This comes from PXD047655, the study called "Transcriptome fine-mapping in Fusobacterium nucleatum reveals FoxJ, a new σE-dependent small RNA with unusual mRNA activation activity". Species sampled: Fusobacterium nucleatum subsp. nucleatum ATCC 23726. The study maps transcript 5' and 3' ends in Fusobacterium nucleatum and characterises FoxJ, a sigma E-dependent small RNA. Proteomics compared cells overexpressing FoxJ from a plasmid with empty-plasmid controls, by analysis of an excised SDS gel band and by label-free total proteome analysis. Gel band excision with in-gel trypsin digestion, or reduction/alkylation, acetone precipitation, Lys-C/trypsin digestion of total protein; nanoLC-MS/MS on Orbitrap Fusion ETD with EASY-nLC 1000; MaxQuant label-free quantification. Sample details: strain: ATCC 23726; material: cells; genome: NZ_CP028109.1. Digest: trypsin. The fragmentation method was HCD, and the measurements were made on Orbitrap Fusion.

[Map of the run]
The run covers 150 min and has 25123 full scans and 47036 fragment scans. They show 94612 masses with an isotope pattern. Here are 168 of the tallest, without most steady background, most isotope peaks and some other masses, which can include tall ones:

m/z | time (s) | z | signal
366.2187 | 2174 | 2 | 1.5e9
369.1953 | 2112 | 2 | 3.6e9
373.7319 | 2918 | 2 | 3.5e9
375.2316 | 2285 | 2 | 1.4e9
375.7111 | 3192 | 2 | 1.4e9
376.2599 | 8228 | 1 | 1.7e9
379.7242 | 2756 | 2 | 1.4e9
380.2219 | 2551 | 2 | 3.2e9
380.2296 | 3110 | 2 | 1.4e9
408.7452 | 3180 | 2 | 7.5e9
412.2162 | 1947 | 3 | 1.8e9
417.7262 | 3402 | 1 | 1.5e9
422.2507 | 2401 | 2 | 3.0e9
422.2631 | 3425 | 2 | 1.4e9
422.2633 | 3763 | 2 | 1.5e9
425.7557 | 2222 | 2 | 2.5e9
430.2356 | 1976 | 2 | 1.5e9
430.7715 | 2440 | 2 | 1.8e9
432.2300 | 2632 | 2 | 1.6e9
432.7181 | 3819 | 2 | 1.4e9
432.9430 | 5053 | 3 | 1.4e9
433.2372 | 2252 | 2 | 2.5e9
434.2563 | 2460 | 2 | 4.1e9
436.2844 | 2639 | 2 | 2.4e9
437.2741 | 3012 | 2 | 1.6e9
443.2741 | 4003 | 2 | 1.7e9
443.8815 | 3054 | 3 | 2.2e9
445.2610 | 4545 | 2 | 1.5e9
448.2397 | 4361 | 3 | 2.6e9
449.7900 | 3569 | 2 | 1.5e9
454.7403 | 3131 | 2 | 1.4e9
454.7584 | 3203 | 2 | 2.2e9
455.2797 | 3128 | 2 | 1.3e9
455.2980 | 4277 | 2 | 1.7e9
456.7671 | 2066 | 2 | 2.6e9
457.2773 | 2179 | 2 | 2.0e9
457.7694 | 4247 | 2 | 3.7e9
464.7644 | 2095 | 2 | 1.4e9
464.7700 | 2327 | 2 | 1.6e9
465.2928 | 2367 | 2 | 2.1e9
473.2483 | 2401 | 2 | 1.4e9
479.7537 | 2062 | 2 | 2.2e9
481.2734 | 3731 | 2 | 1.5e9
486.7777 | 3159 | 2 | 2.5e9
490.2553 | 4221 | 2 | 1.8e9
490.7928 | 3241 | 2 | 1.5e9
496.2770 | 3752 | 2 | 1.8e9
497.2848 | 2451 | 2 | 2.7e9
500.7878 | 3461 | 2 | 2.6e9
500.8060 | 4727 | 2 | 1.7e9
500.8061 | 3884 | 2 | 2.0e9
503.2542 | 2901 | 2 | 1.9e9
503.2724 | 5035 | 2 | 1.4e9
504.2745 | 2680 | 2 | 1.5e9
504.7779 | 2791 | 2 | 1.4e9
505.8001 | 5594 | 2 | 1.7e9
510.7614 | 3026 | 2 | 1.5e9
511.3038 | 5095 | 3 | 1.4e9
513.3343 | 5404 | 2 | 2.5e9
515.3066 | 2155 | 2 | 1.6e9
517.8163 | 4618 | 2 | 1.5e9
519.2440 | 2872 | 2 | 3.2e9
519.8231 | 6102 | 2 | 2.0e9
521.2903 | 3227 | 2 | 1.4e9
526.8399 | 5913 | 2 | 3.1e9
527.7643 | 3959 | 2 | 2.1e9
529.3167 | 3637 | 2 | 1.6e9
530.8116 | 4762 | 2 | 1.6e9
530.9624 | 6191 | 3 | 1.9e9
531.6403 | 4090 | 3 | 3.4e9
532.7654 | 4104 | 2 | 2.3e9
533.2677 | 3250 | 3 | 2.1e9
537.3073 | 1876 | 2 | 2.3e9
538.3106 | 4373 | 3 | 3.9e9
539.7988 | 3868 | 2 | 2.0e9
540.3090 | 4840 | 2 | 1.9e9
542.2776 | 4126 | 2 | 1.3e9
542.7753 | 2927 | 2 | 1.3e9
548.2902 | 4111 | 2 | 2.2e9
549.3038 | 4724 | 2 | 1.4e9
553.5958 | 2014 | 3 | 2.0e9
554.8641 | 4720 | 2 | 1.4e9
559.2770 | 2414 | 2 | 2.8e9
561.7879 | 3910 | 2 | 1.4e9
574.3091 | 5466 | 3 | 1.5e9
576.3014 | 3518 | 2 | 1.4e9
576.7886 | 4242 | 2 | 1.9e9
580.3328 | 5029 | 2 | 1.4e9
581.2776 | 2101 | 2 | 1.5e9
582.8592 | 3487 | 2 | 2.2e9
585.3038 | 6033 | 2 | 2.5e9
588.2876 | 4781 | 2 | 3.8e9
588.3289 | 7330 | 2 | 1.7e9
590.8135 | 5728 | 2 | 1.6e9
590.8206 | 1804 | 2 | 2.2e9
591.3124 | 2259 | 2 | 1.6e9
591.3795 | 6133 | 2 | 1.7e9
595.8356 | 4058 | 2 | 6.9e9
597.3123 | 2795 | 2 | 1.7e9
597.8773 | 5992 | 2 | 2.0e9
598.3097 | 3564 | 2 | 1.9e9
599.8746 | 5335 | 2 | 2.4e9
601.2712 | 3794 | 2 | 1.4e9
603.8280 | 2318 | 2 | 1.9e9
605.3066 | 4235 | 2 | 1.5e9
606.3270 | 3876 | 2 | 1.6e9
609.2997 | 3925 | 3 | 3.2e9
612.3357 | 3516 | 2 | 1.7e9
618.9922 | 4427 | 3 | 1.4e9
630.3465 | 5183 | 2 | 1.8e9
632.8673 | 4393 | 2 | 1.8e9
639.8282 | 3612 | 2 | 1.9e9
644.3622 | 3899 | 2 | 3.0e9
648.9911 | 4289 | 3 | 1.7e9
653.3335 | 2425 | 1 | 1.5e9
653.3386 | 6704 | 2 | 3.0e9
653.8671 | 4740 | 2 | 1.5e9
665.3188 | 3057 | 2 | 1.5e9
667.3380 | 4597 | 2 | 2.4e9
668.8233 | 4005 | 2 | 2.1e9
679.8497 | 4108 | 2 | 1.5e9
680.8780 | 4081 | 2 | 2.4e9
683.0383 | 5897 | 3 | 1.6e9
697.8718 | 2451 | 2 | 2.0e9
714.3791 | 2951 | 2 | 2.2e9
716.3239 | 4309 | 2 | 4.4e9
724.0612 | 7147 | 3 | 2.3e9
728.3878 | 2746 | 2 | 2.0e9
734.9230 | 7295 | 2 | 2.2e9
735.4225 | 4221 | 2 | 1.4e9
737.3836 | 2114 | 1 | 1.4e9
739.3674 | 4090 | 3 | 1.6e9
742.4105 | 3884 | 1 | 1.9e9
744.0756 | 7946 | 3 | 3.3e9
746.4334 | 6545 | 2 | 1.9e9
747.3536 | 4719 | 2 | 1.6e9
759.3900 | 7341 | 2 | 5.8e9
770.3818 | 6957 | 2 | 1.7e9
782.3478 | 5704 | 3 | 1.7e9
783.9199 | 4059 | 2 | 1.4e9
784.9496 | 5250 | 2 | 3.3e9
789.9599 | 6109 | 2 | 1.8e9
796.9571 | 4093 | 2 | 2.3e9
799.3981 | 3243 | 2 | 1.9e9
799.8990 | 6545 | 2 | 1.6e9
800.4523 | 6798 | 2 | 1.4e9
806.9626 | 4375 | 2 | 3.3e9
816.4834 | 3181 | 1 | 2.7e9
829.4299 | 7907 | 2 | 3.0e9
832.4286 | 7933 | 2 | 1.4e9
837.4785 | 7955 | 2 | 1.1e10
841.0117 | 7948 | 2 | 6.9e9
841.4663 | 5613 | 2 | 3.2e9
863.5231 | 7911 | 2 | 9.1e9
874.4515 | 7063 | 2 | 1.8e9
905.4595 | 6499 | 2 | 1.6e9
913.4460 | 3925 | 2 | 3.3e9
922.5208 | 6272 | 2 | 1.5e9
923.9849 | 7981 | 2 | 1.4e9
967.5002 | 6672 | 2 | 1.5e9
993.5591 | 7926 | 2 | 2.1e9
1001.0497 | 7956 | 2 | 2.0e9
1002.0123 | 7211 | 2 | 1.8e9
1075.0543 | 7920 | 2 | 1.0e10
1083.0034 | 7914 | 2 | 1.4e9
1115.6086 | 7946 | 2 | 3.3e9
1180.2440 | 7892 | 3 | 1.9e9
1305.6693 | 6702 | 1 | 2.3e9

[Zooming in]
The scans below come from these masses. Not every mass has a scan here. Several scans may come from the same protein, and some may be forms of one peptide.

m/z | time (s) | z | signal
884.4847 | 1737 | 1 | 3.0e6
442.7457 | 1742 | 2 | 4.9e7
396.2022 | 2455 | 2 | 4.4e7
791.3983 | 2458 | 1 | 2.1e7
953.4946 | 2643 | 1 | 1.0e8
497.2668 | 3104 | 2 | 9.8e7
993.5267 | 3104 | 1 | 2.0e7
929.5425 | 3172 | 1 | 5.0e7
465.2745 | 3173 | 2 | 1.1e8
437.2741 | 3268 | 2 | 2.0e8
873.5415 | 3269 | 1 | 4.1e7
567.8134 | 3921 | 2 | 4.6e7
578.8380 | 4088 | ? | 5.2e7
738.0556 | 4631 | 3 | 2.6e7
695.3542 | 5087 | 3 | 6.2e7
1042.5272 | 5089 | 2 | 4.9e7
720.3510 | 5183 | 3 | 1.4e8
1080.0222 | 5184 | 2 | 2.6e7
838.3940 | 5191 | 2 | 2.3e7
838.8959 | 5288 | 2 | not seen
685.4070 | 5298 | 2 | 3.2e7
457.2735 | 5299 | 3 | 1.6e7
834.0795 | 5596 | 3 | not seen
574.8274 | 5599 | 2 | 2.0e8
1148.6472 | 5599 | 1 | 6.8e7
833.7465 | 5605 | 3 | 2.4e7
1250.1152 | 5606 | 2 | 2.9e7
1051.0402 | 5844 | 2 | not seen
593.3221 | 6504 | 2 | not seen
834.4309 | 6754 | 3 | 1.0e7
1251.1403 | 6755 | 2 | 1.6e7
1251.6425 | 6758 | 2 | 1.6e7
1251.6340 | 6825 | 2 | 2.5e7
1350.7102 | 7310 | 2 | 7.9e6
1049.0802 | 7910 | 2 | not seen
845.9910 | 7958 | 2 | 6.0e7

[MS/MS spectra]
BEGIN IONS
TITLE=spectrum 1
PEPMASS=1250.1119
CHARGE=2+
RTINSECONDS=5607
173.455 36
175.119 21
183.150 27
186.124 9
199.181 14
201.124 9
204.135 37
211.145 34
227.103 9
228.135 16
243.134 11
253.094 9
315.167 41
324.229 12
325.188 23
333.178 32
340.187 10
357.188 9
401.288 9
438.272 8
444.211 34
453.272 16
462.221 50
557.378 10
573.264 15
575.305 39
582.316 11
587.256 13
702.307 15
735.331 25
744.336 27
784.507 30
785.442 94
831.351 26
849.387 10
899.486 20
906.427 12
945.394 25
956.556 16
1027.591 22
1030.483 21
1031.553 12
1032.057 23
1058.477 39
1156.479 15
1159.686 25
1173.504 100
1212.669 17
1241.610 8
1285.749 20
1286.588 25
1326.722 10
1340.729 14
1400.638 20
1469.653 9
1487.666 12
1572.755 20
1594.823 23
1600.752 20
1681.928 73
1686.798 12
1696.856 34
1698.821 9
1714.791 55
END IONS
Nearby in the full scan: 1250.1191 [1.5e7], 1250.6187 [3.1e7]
Peak assignments: 204.135 is y2 +GK, 333.178 is y3 +E, 462.221 is y4 +E, 575.305 is y5 +I, 785.442 is y7 +PL, 899.486 is y8 +N, 1326.722 is y12, 357.188 is b3 +RAE, 573.264 is b5 +SE, 702.307 is b6 +E, 831.351 is b7 +E, 945.394 is b8 +N, 1058.477 is b9 +I, 1173.504 is b10 +D, 1286.588 is b11 +L, 1400.638 is b12 +N, 1487.666 is b13 +S, 744.336 is b13++, 1600.752 is b14 +L, 1714.791 is b15 +N, 906.427 is b16++ +P, 186.124 is y2-H2O, 315.167 is y3-H2O, 444.211 is y4-H2O, 1156.479 is b10-NH3, 1469.653 is b13-H2O, 735.331 is b13-H2O++, 849.387 is b15-NH3++, 1030.483 is a9, 1572.755 is a14, 1686.798 is a15, 1241.610 is prec-NH3++, 183.150 is int. PL-CO, 201.124 is int. SL, 211.145 is int. PL, 228.135 is int. NI, 243.134 is int. IE, 324.229 is int. PLI, 325.188 is int. LNP, 438.272 is int. LNPL, 453.272 is int. PLIE, 582.316 is int. PLIEE
Shortlist: {"RAESEEENIDLNSLNPLIEEGK": "99%"}
From: Probable septum site-determining protein MinC (minC, Q8RGV2)

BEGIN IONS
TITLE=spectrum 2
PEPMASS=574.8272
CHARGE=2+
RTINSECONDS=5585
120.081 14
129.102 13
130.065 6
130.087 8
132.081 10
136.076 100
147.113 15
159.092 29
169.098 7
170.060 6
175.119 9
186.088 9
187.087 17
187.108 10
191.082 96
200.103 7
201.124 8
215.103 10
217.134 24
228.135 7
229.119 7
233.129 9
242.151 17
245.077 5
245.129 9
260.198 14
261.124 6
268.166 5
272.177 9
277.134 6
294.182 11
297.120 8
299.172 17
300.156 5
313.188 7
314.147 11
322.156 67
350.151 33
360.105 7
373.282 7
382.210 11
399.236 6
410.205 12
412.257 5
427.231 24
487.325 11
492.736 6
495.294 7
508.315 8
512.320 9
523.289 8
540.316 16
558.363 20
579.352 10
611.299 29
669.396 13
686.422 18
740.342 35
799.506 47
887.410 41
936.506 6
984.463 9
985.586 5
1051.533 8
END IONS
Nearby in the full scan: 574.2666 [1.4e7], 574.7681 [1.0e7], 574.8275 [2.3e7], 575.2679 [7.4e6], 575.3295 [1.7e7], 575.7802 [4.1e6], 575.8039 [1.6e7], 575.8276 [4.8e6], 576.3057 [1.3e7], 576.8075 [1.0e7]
Peak assignments: 147.113 is y1 +K, 260.198 is y2 +L, 373.282 is y3 +I, 487.325 is y4 +N, 558.363 is y5 +A, 686.422 is y6 +Q, 799.506 is y7 +L, 985.586 is y8 +W, 350.151 is b2 +YW, 129.102 is y1-H2O, 130.087 is y1-NH3, 669.396 is y6-NH3, 322.156 is a2, 299.172 is int. ANI, 313.188 is int. LQA, 314.147 is int. QAN, 412.257 is int. ANIL, 427.231 is int. LQAN, 136.076 is imm(Y), 159.092 is imm(W)
Shortlist: {"YWLQANILK": "99%"}
From: Complement resistance protein TraT (HMPREF0397_0203, D5RAG8)
Probably mixed in: YPFEGMFTR [z=2] - 175.119 is y1, 261.124 is b2, 611.299 is y5, 740.342 is y6, 887.410 is y7, 984.463 is y8

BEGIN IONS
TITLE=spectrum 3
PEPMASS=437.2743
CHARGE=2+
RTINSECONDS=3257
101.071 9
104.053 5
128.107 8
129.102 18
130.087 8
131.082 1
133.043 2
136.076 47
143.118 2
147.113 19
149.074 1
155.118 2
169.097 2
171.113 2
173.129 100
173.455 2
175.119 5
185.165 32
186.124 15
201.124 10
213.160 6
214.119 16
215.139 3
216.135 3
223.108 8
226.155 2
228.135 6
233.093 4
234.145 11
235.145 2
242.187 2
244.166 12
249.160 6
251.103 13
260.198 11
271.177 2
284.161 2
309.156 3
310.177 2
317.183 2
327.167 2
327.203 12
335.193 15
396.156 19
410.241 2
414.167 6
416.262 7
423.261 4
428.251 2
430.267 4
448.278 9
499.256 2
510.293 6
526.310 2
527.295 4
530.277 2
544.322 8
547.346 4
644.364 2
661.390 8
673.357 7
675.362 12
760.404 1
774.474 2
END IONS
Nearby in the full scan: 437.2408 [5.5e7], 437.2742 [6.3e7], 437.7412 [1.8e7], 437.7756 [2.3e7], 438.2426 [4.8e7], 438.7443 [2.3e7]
Peak assignments: 147.113 is y1 +K, 234.145 is y2 +S, 335.193 is y3 +T, 448.278 is y4 +L, 547.346 is y5 +V, 661.390 is y6 +N, 774.474 is y7 +I, 213.160 is b2 +VI, 327.203 is b3 +N, 129.102 is y1-H2O, 130.087 is y1-NH3, 216.135 is y2-H2O, 317.183 is y3-H2O, 430.267 is y4-H2O, 644.364 is y6-NH3, 310.177 is b3-NH3, 185.165 is a2, 428.251 is int. NVLT
Shortlist: {"VINVLTSK": "99%"}
From: Complement resistance protein TraT (HMPREF0397_0203, D5RAG8)

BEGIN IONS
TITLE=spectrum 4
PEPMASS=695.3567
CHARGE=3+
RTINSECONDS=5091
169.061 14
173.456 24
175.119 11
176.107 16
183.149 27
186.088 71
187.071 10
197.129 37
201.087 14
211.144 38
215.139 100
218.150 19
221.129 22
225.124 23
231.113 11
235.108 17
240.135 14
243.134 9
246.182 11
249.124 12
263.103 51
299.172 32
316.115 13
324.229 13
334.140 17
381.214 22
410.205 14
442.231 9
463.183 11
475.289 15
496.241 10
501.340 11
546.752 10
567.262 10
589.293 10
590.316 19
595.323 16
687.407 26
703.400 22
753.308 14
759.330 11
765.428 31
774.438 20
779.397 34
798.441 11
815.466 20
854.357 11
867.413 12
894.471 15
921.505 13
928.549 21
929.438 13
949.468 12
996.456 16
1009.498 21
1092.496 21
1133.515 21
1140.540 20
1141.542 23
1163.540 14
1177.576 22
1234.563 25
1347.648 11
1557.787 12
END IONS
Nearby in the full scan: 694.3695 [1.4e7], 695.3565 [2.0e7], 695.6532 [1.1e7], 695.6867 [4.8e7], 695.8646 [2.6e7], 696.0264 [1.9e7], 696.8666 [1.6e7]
Peak assignments: 218.150 is y2 +AK, 381.214 is y3 +Y, 496.241 is y4 +D, 867.413 is y7 +EEI, 996.456 is y8 +E, 1133.515 is y9 +H, 567.262 is y9++, 1234.563 is y10 +T, 1347.648 is y11 +L, 1557.787 is y13 +PL, 779.397 is y13++, 243.134 is b2 +EI, 225.124 is b2-H2O, 410.205 is b4-H2O, 215.139 is a2, 299.172 is int. IGQ, 324.229 is int. PLL
Shortlist: {"EIGQVPLLTHEEEIDYAK": "99%"}
From: RNA polymerase sigma factor SigA (rpoD, D5RBS4)
Probably mixed in: FDAELQADAALVK [z=2] - 246.182 is y2, 263.103 is b2, 334.140 is b3, 463.183 is b4, 501.340 is y5, 687.407 is y7, 815.466 is y8, 928.549 is y9

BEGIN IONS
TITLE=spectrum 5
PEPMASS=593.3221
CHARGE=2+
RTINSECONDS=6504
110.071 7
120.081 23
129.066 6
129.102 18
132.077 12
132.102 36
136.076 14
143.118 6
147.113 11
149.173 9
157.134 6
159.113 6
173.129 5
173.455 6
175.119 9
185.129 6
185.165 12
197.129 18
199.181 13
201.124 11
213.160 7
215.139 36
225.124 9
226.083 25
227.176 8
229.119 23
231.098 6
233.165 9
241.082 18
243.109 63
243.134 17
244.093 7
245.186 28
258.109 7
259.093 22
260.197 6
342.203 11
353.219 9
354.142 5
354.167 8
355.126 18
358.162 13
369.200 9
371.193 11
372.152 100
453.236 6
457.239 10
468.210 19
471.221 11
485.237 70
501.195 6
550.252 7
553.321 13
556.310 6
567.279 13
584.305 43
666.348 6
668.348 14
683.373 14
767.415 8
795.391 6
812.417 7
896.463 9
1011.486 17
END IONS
Peak assignments: 132.102 is y1 +I, 245.186 is y2 +L, 243.109 is b2 +NQ, 372.152 is b3 +E, 485.237 is b4 +I, 584.305 is b5 +V, 683.373 is b6 +V, 812.417 is b7 +E, 227.176 is y2-H2O, 226.083 is b2-NH3, 354.142 is b3-H2O, 355.126 is b3-NH3, 468.210 is b4-NH3, 567.279 is b5-NH3, 666.348 is b6-NH3, 795.391 is b7-NH3, 457.239 is a4, 556.310 is a5, 185.165 is int. IV-CO, 201.124 is int. VE-CO, 213.160 is int. IV, 215.139 is int. EI-CO, 225.124 is int. EI-H2O, 229.119 is int. VE, 231.098 is int. EE-CO, 241.082 is int. EE-H2O, 243.134 is int. EI, 258.109 is int. QE, 259.093 is int. EE, 342.203 is int. EIV, 358.162 is int. VEE, 371.193 is int. QEI
Shortlist: {"NQEIVVEELI": "99%"}
From: Probable septum site-determining protein MinC (minC, Q8RGV2)

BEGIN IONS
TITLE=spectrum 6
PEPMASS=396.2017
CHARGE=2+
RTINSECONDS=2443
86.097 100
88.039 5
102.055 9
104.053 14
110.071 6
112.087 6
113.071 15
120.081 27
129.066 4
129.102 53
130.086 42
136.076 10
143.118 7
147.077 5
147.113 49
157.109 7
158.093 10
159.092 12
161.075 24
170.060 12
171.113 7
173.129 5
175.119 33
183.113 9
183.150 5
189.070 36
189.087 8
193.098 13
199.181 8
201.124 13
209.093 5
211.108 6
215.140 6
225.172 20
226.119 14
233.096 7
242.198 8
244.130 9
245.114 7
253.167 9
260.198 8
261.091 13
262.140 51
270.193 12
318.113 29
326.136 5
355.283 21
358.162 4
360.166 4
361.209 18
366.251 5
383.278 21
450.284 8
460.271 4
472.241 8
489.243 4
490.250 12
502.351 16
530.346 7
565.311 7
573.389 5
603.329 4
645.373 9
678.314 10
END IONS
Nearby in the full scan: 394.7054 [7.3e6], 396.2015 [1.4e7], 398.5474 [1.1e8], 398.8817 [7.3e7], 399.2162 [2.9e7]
Peak assignments: 147.113 is y1 +K, 262.140 is y2 +D, 361.209 is y3 +V, 490.250 is y4 +E, 678.314 is y6 +GM, 171.113 is b2 +LG, 129.102 is y1-H2O, 130.086 is y1-NH3, 244.130 is y2-H2O, 245.114 is y2-NH3, 472.241 is y4-H2O, 143.118 is a2, 318.113 is int. GME, 86.097 is imm(L/I), 88.039 is imm(D), 102.055 is imm(E), 104.053 is imm(M)
Shortlist: {"LGMEVDK": "99%"}
From: RNA polymerase sigma factor SigA (rpoD, D5RBS4)

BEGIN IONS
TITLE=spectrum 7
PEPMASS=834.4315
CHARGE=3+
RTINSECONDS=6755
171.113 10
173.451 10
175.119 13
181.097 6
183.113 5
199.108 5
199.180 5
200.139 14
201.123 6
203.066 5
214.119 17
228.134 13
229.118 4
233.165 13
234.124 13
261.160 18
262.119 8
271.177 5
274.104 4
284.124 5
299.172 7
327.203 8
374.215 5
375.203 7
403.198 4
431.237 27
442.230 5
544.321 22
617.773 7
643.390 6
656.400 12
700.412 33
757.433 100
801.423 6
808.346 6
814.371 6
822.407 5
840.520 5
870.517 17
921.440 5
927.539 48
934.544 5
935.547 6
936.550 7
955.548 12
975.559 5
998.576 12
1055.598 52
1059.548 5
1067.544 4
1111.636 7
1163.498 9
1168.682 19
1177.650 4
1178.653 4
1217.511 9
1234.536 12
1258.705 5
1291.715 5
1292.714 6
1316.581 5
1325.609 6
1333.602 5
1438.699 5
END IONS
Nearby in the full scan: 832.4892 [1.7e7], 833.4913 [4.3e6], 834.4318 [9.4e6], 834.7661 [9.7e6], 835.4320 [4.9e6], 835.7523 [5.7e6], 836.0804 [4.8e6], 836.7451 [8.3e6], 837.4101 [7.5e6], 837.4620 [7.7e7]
Peak assignments: 175.119 is y1 +R, 374.215 is y3 +AQ, 431.237 is y4 +G, 544.321 is y5 +L, 643.390 is y6 +V, 700.412 is y7 +G, 757.433 is y8 +G, 870.517 is y9 +I, 927.539 is y10 +G, 998.576 is y11 +A, 1055.598 is y12 +G, 1168.682 is y13 +L, 214.119 is b2 +VN, 327.203 is b3 +L, 442.230 is b4 +D, 814.371 is b8, 1163.498 is b11 +FSD, 1234.536 is b12 +A, 1333.602 is b13 +V, 1217.511 is b12-NH3, 1316.581 is b13-NH3, 171.113 is int. AV, 200.139 is int. NL-CO, 201.123 is int. LD-CO, 203.066 is int. DS, 228.134 is int. NL, 229.118 is int. LD, 274.104 is int. SDA, 299.172 is int. LGAG
Shortlist: {"VNLDSNNGFSDAVLGAGIGGVLGAQR": "99%"}
From: Complement resistance protein TraT (HMPREF0397_0203, D5RAG8)

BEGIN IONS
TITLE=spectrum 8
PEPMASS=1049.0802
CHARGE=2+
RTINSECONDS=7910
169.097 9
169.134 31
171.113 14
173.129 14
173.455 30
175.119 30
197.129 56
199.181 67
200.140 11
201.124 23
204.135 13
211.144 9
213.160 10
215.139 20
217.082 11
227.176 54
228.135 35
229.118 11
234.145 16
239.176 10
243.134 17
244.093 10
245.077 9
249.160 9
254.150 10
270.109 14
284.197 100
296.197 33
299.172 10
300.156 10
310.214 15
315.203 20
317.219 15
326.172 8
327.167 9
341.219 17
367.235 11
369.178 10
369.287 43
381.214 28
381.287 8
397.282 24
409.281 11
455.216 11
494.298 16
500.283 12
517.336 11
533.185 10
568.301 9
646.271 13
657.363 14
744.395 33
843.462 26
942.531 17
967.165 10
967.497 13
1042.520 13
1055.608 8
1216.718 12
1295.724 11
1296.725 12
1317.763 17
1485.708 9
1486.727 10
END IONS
Peak assignments: 234.145 is y2 +SK, 381.214 is y3 +F, 494.298 is y4 +I, 657.363 is y5 +Y, 744.395 is y6 +S, 843.462 is y7 +V, 942.531 is y8 +V, 1055.608 is y9 +I, 227.176 is b2 +LI, 284.197 is b3 +G, 397.282 is b4 +I, 199.181 is a2, 369.287 is a4
Shortlist: {"LIGIITDNSDIVVSYIFSK": "99%"}
From: Probable septum site-determining protein MinC (minC, Q8RGV2)

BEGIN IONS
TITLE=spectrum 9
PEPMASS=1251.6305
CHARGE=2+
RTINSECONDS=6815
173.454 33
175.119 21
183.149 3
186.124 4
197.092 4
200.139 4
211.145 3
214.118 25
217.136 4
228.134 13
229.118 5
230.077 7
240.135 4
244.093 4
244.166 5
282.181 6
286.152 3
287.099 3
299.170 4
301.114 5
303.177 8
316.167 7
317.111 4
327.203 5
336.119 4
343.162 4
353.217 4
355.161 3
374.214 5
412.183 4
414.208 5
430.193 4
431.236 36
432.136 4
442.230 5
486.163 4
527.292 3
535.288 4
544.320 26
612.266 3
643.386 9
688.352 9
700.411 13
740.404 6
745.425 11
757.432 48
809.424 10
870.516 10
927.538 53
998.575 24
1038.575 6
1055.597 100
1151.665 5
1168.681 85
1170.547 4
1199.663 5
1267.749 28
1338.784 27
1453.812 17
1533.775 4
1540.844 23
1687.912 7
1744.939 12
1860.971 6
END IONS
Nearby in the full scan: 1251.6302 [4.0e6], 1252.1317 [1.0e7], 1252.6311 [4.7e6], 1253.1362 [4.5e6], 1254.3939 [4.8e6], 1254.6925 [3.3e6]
Peak assignments: 175.119 is y1 +R, 303.177 is y2 +Q, 374.214 is y3 +A, 431.236 is y4 +G, 544.320 is y5 +L, 643.386 is y6 +V, 700.411 is y7 +G, 757.432 is y8 +G, 870.516 is y9 +I, 927.538 is y10 +G, 998.575 is y11 +A, 1055.597 is y12 +G, 1168.681 is y13 +L, 1267.749 is y14 +V, 1338.784 is y15 +A, 1453.812 is y16 +D, 1540.844 is y17 +S, 1687.912 is y18 +F, 1744.939 is y19 +G, 214.118 is b2 +VN, 327.203 is b3 +L, 442.230 is b4 +D, 286.152 is y2-NH3, 414.208 is y4-NH3, 527.292 is y5-NH3, 740.404 is y8-NH3, 1038.575 is y12-NH3, 197.092 is b2-NH3, 186.124 is a2, 200.139 is int. NL-CO, 228.134 is int. NL, 229.118 is int. LD, 230.077 is int. DN, 287.099 is int. DNG, 299.170 is int. LGAG, 317.111 is int. SDN, 343.162 is int. NLD, 430.193 is int. NLDS, 432.136 is int. DSDN
Shortlist: {"VNLDSDNGFSDAVLGAGIGGVLGAQR": "99%"}
From: Complement resistance protein TraT (HMPREF0397_0203, D5RAG8) (or a close relative)

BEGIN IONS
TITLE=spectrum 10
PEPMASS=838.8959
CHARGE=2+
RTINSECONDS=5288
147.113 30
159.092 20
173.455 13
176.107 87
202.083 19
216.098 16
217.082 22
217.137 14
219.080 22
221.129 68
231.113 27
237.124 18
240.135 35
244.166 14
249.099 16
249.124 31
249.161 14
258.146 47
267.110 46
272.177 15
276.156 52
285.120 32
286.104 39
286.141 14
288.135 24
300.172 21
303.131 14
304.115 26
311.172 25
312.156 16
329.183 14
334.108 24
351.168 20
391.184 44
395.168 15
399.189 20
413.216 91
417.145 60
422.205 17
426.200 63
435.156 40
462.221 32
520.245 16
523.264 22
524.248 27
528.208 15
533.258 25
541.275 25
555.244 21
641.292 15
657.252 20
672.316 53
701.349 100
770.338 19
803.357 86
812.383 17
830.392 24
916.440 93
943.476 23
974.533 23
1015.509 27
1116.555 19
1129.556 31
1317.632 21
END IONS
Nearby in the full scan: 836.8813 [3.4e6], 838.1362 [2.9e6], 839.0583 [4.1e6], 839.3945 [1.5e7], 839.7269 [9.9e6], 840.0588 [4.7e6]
Peak assignments: 147.113 is y1 +K, 276.156 is y2 +E, 391.184 is y3 +N[+0.9840], 462.221 is y4 +A, 533.258 is y5 +A, 701.349 is y7 +PA, 830.392 is y8 +E, 943.476 is y9 +L, 1129.556 is y10 +W, 219.080 is b2 +MS, 334.108 is b3 +D, 435.156 is b4 +T, 258.146 is y2-H2O, 812.383 is y8-H2O, 417.145 is b4-H2O, 240.135 is int. PAA, 286.104 is int. SDT-H2O, 304.115 is int. SDT, 311.172 is int. PAAA, 426.200 is int. PAAAN[+0.9840], 555.244 is int. PAAAN[+0.9840]E, 159.092 is imm(W)
Shortlist: {"MSDTIWLEPAAAN[+0.9840]EK": "99%"}
From: Complement resistance protein TraT (HMPREF0397_0203, D5RAG8)

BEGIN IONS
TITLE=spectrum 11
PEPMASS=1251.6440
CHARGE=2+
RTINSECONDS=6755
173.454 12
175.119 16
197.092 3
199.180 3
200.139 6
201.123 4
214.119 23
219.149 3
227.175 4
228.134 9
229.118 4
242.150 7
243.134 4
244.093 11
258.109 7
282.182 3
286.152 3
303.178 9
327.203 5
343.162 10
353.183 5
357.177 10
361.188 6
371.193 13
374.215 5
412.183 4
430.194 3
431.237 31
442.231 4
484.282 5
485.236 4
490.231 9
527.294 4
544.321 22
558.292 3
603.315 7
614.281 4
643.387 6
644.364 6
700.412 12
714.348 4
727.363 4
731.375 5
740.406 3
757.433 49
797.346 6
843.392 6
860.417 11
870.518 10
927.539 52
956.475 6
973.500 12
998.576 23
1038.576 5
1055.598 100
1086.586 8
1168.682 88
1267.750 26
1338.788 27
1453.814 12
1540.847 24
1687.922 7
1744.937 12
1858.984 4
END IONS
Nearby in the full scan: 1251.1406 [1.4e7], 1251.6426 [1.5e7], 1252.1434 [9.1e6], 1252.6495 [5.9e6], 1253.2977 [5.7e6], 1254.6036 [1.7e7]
Peak assignments: 175.119 is y1 +R, 303.178 is y2 +Q, 374.215 is y3 +A, 431.237 is y4 +G, 544.321 is y5 +L, 643.387 is y6 +V, 700.412 is y7 +G, 757.433 is y8 +G, 870.518 is y9 +I, 927.539 is y10 +G, 998.576 is y11 +A, 1055.598 is y12 +G, 1168.682 is y13 +L, 1267.750 is y14 +V, 1338.788 is y15 +A, 1453.814 is y16 +D, 1540.847 is y17 +S, 1687.922 is y18 +F, 1744.937 is y19 +G, 1858.984 is y20 +N, 214.119 is b2 +VN, 327.203 is b3 +L, 442.231 is b4 +D, 286.152 is y2-NH3, 527.294 is y5-NH3, 740.406 is y8-NH3, 1038.576 is y12-NH3, 197.092 is b2-NH3, 797.346 is b8-NH3, 200.139 is int. NL-CO, 201.123 is int. LD-CO, 228.134 is int. NL, 229.118 is int. LD, 242.150 is int. LGA, 343.162 is int. NLD, 430.194 is int. NLDS
Shortlist: {"VNLDSNNGFSDAVLGAGIGGVLGAQR picked at isotope +1": "85%"}
From: Complement resistance protein TraT (HMPREF0397_0203, D5RAG8)

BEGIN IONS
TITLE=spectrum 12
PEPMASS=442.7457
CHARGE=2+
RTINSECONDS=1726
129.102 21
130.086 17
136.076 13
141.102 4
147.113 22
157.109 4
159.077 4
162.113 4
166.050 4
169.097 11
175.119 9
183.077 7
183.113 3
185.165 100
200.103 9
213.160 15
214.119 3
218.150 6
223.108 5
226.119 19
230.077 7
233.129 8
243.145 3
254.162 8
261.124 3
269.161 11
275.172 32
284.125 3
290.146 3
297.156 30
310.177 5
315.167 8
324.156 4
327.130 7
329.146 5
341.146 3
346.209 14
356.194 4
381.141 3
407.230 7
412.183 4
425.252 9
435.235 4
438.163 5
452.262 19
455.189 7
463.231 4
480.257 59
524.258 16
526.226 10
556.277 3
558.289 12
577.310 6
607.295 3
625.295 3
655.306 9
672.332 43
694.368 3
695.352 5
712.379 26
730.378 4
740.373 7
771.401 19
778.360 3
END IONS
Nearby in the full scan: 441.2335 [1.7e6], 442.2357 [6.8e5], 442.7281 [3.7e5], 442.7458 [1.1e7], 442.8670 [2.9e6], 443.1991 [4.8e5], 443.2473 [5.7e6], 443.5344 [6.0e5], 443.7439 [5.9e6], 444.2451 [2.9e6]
Peak assignments: 147.113 is y1 +K, 218.150 is y2 +A, 275.172 is y3 +G, 346.209 is y4 +A, 558.289 is y6 +DP, 672.332 is y7 +N, 771.401 is y8 +V, 213.160 is b2 +IV, 129.102 is y1-H2O, 130.086 is y1-NH3, 655.306 is y7-NH3, 310.177 is b3-NH3, 185.165 is a2, 141.102 is int. PA-CO, 169.097 is int. PA, 200.103 is int. AGA, 214.119 is int. VN, 226.119 is int. PAG, 230.077 is int. ND, 284.125 is int. DPA, 297.156 is int. PAGA, 327.130 is int. NDP, 329.146 is int. VND, 341.146 is int. DPAG
Shortlist: {"IVNDPAGAK": "99%"}
From: Complement resistance protein TraT (HMPREF0397_0203, D5RAG8)
Probably mixed in: RPPEPYK [z=2] - 254.162 is b2, 407.230 is y3, 480.257 is b4, 577.310 is b5, 730.378 is y6, 740.373 is b6

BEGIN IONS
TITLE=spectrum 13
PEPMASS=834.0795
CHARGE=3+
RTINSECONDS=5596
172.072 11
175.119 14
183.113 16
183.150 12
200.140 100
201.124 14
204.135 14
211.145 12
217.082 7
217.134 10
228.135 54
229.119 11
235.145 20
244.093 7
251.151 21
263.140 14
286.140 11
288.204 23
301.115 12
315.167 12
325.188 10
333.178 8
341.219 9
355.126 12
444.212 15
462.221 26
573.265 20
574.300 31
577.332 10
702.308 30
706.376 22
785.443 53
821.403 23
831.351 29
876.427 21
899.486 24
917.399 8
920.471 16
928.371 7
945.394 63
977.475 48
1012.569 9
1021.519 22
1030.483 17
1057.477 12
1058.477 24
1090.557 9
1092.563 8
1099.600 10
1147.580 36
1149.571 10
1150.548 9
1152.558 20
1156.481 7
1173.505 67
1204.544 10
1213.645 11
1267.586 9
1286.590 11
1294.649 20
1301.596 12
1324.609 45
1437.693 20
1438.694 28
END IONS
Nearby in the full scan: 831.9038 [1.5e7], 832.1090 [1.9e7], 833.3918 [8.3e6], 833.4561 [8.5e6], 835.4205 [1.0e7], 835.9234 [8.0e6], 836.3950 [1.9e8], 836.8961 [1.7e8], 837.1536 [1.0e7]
Peak assignments: 204.135 is y2 +GK, 333.178 is y3 +E, 462.221 is y4 +E, 785.443 is y7 +PLI, 899.486 is y8 +N, 1012.569 is y9 +L, 1099.600 is y10 +S, 1213.645 is y11 +N, 573.265 is b5, 702.308 is b6 +E, 831.351 is b7 +E, 945.394 is b8 +N, 1058.477 is b9 +I, 1173.505 is b10 +D, 1286.590 is b11 +L, 315.167 is y3-H2O, 444.212 is y4-H2O, 928.371 is b8-NH3, 1156.481 is b10-NH3, 917.399 is a8, 1030.483 is a9, 325.188 is int. LNP
Shortlist: {"RAESEEENIDLNSLNPLIEEGK picked at isotope +1": "99%"}
From: Probable septum site-determining protein MinC (minC, Q8RGV2)

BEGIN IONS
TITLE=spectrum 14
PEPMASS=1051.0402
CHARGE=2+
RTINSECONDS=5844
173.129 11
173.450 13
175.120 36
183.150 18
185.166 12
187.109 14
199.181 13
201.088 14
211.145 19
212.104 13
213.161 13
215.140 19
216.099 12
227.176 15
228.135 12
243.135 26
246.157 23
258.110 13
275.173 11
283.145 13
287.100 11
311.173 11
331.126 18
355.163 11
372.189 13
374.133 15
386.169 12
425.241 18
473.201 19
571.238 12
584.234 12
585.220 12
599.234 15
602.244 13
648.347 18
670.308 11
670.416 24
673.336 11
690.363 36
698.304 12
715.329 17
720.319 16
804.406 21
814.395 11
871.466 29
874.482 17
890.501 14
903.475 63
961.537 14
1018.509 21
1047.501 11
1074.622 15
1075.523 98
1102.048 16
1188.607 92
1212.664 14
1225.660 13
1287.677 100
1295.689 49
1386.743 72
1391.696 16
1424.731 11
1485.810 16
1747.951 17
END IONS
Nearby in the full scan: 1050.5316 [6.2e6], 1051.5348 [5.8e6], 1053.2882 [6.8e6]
Peak assignments: 175.120 is y1 +R, 690.363 is y6, 804.406 is y7 +N, 903.475 is y8 +V, 1018.509 is y9 +D, 1075.523 is y10 +G, 1188.607 is y11 +L, 1287.677 is y12 +V, 1386.743 is y13 +V, 1485.810 is y14 +V, 243.135 is b2 +IE, 715.329 is b7, 814.395 is b8 +V, 673.336 is y6-NH3, 599.234 is b6-NH3, 698.304 is b7-NH3, 215.140 is a2, 185.166 is int. VL-CO, 212.104 is int. NP, 213.161 is int. VL, 287.100 is int. DGN, 311.173 is int. VNP, 374.133 is int. SDGN, 386.169 is int. DGNV
Shortlist: {"IESDGNVVVLGDVNPSSMIR": "90%"}
From: Probable septum site-determining protein MinC (minC, Q8RGV2)

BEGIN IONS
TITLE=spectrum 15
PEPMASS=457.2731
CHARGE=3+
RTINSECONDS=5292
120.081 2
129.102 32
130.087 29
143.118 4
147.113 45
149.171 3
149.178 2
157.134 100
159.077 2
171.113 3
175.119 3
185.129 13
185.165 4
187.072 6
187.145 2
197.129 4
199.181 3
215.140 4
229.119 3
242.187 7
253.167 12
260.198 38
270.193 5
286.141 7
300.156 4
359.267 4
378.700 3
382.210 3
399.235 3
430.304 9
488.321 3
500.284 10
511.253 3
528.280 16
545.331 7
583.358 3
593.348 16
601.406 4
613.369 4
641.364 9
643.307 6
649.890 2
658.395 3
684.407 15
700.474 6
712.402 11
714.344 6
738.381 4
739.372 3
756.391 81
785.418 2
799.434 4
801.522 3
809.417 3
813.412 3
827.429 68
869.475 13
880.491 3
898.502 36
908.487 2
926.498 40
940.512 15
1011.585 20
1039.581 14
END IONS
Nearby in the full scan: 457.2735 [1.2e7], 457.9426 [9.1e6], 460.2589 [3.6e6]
Peak assignments: 147.113 is y1 +K, 260.198 is y2 +L, 359.267 is y3 +V, 430.304 is y4 +A, 545.331 is y5 +D, 593.348 is y10++, 649.890 is y11++ +I, 185.129 is b2 +AI, 583.358 is b5 +LRE, 712.402 is b6 +E, 940.512 is b8 +LD, 129.102 is y1-H2O, 130.087 is y1-NH3, 242.187 is y2-H2O, 157.134 is a2, 684.407 is a6, 143.118 is int. AV-CO, 159.077 is int. DA-CO, 171.113 is int. AV, 187.072 is int. DA, 229.119 is int. LD, 270.193 is int. LR, 286.141 is int. DAV, 300.156 is int. LDA, 399.235 is int. LRE, 528.280 is int. LREE
Shortlist: {"AILREELDAVLK": "99%"}
From: RNA polymerase sigma factor SigA (rpoD, D5RBS4)

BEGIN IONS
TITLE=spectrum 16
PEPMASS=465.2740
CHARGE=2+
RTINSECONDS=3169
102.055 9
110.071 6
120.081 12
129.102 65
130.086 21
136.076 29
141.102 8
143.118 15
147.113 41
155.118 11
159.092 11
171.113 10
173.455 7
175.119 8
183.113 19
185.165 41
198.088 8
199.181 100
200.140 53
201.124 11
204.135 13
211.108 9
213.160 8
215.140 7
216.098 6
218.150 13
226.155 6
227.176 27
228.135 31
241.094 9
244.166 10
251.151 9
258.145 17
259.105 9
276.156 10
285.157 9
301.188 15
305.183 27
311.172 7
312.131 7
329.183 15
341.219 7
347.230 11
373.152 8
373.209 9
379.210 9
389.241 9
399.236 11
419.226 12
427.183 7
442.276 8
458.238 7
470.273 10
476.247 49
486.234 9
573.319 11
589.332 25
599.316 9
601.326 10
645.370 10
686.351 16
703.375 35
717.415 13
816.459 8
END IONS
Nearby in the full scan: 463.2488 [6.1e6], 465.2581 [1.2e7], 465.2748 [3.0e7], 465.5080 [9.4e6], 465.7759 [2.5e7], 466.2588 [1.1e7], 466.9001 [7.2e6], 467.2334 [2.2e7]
Peak assignments: 147.113 is y1 +K, 218.150 is y2 +A, 305.183 is y3 +S, 419.226 is y4 +N, 476.247 is y5 +G, 589.332 is y6 +L, 703.375 is y7 +N, 816.459 is y8 +L, 227.176 is b2 +LL, 341.219 is b3 +N, 129.102 is y1-H2O, 130.086 is y1-NH3, 200.140 is y2-H2O, 201.124 is y2-NH3, 458.238 is y5-H2O, 686.351 is y7-NH3, 199.181 is a2, 241.094 is int. GNS-H2O, 259.105 is int. GNS, 285.157 is int. NLG
Shortlist: {"LLNLGNSAK": "99%"}
From: RNA polymerase sigma factor SigA (rpoD, D5RBS4)

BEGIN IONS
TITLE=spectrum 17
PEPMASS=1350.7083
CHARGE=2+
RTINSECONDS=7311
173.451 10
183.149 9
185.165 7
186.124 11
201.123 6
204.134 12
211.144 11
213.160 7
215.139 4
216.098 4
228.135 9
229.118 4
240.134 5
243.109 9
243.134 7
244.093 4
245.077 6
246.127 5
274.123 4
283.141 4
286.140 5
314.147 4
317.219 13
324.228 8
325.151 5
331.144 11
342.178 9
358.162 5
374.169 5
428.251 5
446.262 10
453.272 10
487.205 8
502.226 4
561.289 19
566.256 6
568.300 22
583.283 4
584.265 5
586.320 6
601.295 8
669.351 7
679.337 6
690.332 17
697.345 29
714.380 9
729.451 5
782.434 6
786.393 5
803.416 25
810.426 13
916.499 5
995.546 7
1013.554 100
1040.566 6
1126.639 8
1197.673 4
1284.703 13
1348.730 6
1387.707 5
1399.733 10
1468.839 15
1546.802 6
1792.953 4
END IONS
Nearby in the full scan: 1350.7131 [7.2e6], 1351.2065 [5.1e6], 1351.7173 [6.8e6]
Peak assignments: 204.134 is y2 +GK, 317.219 is y3 +L, 446.262 is y4 +E, 561.289 is y5 +D, 690.332 is y6 +E, 803.416 is y7 +L, 916.499 is y8 +I, 1013.554 is y9 +P, 1126.639 is y10 +I, 1197.673 is y11 +A, 1284.703 is y12 +S, 1399.733 is y13 +N[+0.9840], 1546.802 is y14 +F, 213.160 is b2 +VL, 586.320 is b6, 714.380 is b7 +Q, 1040.566 is b10 +VNL, 186.124 is y2-H2O, 428.251 is y4-H2O, 786.393 is y7-NH3, 995.546 is y9-H2O, 185.165 is a2, 183.149 is int. IP-CO, 201.123 is int. LS, 211.144 is int. IP, 215.139 is int. LE-CO, 228.135 is int. QV, 243.109 is int. NQ, 243.134 is int. LE, 245.077 is int. ED, 314.147 is int. ANQ, 324.228 is int. IPI, 342.178 is int. NQV, 358.162 is int. LED, 374.169 is int. STAN, 453.272 is int. PILE, 487.205 is int. LEDE, 568.300 is int. PILED, 697.345 is int. PILEDE
Shortlist: {"VLSTANQVNLNFN[+0.9840]SAIPILEDELGK": "90%", "VLSTANQVNLNFN[+0.9840]SAIPLLEDELGK": "5%"}
From: Complement resistance protein TraT (HMPREF0397_0203, D5RAG8)

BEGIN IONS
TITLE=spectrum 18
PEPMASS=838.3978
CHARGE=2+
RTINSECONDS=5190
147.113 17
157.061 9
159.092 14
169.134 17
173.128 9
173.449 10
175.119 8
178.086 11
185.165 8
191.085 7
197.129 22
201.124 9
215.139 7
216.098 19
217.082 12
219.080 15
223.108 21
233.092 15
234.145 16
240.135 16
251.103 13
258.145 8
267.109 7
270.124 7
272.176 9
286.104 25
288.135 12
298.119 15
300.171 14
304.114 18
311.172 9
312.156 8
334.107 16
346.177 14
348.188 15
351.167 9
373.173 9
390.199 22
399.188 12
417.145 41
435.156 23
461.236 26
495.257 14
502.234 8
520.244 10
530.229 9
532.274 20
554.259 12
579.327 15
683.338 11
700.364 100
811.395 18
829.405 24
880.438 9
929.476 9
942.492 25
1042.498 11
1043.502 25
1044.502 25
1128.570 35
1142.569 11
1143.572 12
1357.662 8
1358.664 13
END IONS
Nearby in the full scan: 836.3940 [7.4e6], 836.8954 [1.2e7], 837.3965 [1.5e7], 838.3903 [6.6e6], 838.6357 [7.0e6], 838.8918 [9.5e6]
Against scan 10, this peptide measures about 1.00 Da lighter. The peaks in common include that scan's b2, b3, b4 and y1. Moved by the same mass: that scan's y4 to 461.236, y5 to 532.274, y7 to 700.364, y8 to 829.405, y9 to 942.492.
Peak assignments: 147.113 is y1 +K, 390.199 is y3 +NE, 461.236 is y4 +A, 532.274 is y5 +A, 700.364 is y7 +PA, 829.405 is y8 +E, 942.492 is y9 +L, 1128.570 is y10 +W, 219.080 is b2 +MS, 334.107 is b3 +D, 435.156 is b4 +T, 258.145 is y2-H2O, 373.173 is y3-NH3, 683.338 is y7-NH3, 811.395 is y8-H2O, 417.145 is b4-H2O, 530.229 is b5-H2O, 191.085 is a2, 197.129 is int. TI-H2O, 215.139 is int. TI, 217.082 is int. DT, 240.135 is int. PAA, 272.176 is int. IW-CO, 286.104 is int. SDT-H2O, 300.171 is int. IW, 304.114 is int. SDT, 311.172 is int. PAAA, 554.259 is int. PAAANE, 159.092 is imm(W)
Shortlist: {"MSDTIWLEPAAANEK": "90%"}
From: Complement resistance protein TraT (HMPREF0397_0203, D5RAG8)

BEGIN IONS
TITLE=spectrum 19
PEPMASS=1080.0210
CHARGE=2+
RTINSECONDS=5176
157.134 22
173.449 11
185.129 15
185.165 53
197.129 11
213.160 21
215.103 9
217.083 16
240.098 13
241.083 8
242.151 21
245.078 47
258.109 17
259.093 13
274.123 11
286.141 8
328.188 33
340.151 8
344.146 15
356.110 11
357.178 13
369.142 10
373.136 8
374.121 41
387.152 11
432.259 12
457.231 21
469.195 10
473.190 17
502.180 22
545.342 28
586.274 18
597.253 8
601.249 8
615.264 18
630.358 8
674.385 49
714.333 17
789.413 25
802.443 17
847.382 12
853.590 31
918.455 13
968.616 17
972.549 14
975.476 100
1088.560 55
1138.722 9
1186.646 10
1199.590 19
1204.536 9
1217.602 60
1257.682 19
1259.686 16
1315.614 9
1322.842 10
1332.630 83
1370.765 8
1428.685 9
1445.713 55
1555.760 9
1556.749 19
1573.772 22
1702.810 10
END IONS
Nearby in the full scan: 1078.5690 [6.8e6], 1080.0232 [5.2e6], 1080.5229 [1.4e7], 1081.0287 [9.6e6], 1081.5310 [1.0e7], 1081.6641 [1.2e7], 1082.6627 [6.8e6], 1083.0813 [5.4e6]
Peak assignments: 432.259 is y3 +REK, 545.342 is y4 +L, 674.385 is y5 +E, 789.413 is y6 +D, 918.455 is y7 +E, 975.476 is y8 +G, 1088.560 is y9 +L, 1217.602 is y10 +E, 1332.630 is y11 +D, 1445.713 is y12 +L, 1573.772 is y13 +Q, 1702.810 is y14 +E, 213.160 is b2 +IV, 328.188 is b3 +D, 457.231 is b4 +E, 586.274 is b5 +E, 714.333 is b6 +Q, 1199.590 is y10-H2O, 1315.614 is y11-NH3, 1428.685 is y12-NH3, 1555.760 is y13-H2O, 1556.749 is y13-NH3, 185.165 is a2, 215.103 is int. VD, 217.083 is int. DE-CO, 240.098 is int. EQ-H2O, 241.083 is int. EE-H2O, 242.151 is int. QL, 245.078 is int. DE, 258.109 is int. EQ, 259.093 is int. EE, 344.146 is int. VDE, 356.110 is int. DEE-H2O, 357.178 is int. QLD, 369.142 is int. EEQ-H2O, 374.121 is int. DEE, 387.152 is int. EEQ, 473.190 is int. VDEE, 502.180 is int. DEEQ
Shortlist: {"IVDEEQLDELGEDELREK": "99%"}
From: RNA polymerase sigma factor SigA (rpoD, D5RBS4)

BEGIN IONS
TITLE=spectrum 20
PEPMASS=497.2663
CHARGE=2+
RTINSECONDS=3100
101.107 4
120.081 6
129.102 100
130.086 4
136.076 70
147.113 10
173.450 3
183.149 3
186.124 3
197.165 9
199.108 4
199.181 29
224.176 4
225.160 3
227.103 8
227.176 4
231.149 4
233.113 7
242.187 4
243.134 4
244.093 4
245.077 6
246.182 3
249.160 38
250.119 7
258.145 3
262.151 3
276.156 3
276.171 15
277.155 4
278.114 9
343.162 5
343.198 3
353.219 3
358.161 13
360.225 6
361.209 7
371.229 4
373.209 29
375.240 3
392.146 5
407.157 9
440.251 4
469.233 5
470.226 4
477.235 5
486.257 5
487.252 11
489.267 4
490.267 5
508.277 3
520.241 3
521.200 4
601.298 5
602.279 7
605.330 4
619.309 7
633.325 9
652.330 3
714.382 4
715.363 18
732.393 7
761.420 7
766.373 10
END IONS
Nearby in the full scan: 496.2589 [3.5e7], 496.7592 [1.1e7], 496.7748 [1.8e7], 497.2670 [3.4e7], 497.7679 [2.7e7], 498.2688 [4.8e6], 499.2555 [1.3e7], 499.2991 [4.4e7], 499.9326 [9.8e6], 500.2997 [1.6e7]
Peak assignments: 233.113 is y2 +VD, 361.209 is y3 +K, 508.277 is y4 +F, 242.187 is b2 +KL, 371.229 is b3 +E, 486.257 is b4 +D, 633.325 is b5 +F, 761.420 is b6 +K, 343.198 is y3-H2O, 490.267 is y4-H2O, 224.176 is b2-H2O, 225.160 is b2-NH3, 353.219 is b3-H2O, 469.233 is b4-NH3, 101.107 is a1, 605.330 is a5, 120.081 is imm(F)
Shortlist: {"KLEDFKVD": "90%"}
From: RNA polymerase sigma factor SigA (rpoD, D5RBS4)
Probably mixed in: YILDNPEK [z=2] - 147.113 is y1, 276.156 is y2, 277.155 is b2, 373.209 is y3, 487.252 is y4, 602.279 is y5, 619.309 is b5, 715.363 is y6

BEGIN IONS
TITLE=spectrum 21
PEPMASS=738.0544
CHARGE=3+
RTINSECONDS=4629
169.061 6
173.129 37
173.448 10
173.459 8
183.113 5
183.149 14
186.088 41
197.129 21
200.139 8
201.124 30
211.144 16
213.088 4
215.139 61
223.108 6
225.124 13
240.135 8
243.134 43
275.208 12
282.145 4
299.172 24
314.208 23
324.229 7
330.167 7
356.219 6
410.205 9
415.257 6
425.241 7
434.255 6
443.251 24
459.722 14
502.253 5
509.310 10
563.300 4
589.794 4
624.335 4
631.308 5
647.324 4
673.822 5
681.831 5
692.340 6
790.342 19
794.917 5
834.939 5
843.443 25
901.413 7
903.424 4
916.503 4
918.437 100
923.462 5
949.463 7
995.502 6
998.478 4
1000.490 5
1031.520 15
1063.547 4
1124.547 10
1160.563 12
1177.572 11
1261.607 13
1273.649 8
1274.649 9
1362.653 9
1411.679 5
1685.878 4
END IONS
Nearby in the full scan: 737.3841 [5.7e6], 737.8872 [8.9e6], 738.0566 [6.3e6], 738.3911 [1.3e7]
Against scan 4, the neutral mass is about 128.09 Da heavier. Recurring here: scan 4's b2. Shifted by that mass, divided by the ion's charge: that scan's y3 to 509.310 (y4 here), y7 to 995.502 (y8 here), y8 to 1124.547 (y9 here), y9 to 1261.607 (y10 here), y9++ to 631.308 (y10++ here).
Peak assignments: 275.208 is y2 +KK, 509.310 is y4 +YA, 995.502 is y8, 1124.547 is y9 +E, 1261.607 is y10 +H, 631.308 is y10++, 1362.653 is y11 +T, 681.831 is y11++, 1685.878 is y14 +PLL, 843.443 is y14++, 243.134 is b2 +EI, 624.335 is b6, 794.917 is b14++, 225.124 is b2-H2O, 282.145 is b3-H2O, 410.205 is b4-H2O, 215.139 is a2, 299.172 is int. IGQ, 324.229 is int. PLL
Shortlist: {"EIGQVPLLTHEEEIDYAKK": "98%"}
From: RNA polymerase sigma factor SigA (rpoD, D5RBS4)
Probably mixed in: SILEIPEEEMRK [z=2] - 201.124 is b2, 314.208 is b3, 434.255 is y3, 443.251 is b4, 563.300 is y4, 692.340 is y5, 918.437 is y7, 1031.520 is y8, 1160.563 is y9, 1273.649 is y10

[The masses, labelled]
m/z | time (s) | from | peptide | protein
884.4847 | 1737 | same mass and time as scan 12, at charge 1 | IVNDPAGAK | Complement resistance protein TraT (D5RAG8)
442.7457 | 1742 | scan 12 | IVNDPAGAK | Complement resistance protein TraT (D5RAG8)
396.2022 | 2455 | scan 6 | LGMEVDK | rpoD
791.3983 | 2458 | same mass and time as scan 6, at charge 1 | LGMEVDK | rpoD
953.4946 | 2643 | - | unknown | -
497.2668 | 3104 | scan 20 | KLEDFKVD | rpoD
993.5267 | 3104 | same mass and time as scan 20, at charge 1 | KLEDFKVD | rpoD
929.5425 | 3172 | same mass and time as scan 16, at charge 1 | LLNLGNSAK | rpoD
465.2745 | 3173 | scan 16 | LLNLGNSAK | rpoD
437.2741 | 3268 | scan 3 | VINVLTSK | Complement resistance protein TraT (D5RAG8)
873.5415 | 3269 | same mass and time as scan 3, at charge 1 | VINVLTSK | Complement resistance protein TraT (D5RAG8)
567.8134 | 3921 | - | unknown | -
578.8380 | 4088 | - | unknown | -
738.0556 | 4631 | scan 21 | EIGQVPLLTHEEEIDYAKK | rpoD
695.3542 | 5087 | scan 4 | EIGQVPLLTHEEEIDYAK | rpoD
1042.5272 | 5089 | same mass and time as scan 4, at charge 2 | EIGQVPLLTHEEEIDYAK | rpoD
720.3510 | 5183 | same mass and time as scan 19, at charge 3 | IVDEEQLDELGEDELREK | rpoD
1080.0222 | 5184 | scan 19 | IVDEEQLDELGEDELREK | rpoD
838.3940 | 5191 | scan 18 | MSDTIWLEPAAANEK | Complement resistance protein TraT (D5RAG8)
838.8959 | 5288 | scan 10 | MSDTIWLEPAAAN[+0.9840]EK | Complement resistance protein TraT (D5RAG8)
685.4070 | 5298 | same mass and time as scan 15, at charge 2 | AILREELDAVLK | rpoD
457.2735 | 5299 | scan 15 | AILREELDAVLK | rpoD
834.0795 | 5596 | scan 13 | RAESEEENIDLNSLNPLIEEGK picked at isotope +1 | minC
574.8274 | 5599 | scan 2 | YWLQANILK | Complement resistance protein TraT (D5RAG8)
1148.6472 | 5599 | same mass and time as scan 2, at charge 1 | YWLQANILK | Complement resistance protein TraT (D5RAG8)
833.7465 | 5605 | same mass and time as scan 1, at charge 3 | RAESEEENIDLNSLNPLIEEGK | minC
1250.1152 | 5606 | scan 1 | RAESEEENIDLNSLNPLIEEGK | minC
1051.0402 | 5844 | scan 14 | IESDGNVVVLGDVNPSSMIR | minC
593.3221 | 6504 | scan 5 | NQEIVVEELI | minC
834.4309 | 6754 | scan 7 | VNLDSNNGFSDAVLGAGIGGVLGAQR | Complement resistance protein TraT (D5RAG8)
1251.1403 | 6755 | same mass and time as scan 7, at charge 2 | VNLDSNNGFSDAVLGAGIGGVLGAQR | Complement resistance protein TraT (D5RAG8)
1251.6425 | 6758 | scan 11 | VNLDSNNGFSDAVLGAGIGGVLGAQR picked at isotope +1 | Complement resistance protein TraT (D5RAG8)
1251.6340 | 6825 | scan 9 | VNLDSDNGFSDAVLGAGIGGVLGAQR | Complement resistance protein TraT (D5RAG8) (or a close relative)
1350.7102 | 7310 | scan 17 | VLSTANQVNLNFN[+0.9840]SAIPILEDELGK | Complement resistance protein TraT (D5RAG8)
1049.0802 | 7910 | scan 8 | LIGIITDNSDIVVSYIFSK | minC
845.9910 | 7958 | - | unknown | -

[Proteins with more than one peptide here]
- Scans 1, 5, 8, 13 and 14: 4 peptides of Probable septum site-determining protein MinC (minC, Q8RGV2). These scans cover residues 64-104, 118-137 and 207-216 of its 216 residues.
- Scans 2, 3, 7, 9, 10, 11, 12, 17 and 18: 7 peptides of Complement resistance protein TraT (HMPREF0397_0203, D5RAG8). These scans cover residues 39-53, 73-80, 84-101, 105-130 and 209-233 of its 239 residues. 1 of the peptides could also come from a close relative.
- Scans 4, 6, 15, 16, 19, 20 and 21: 7 peptides of RNA polymerase sigma factor SigA (rpoD, D5RBS4). These scans cover residues 55-72, 135-143, 154-172, 292-298, 343-354 and 411-418 of its 418 residues.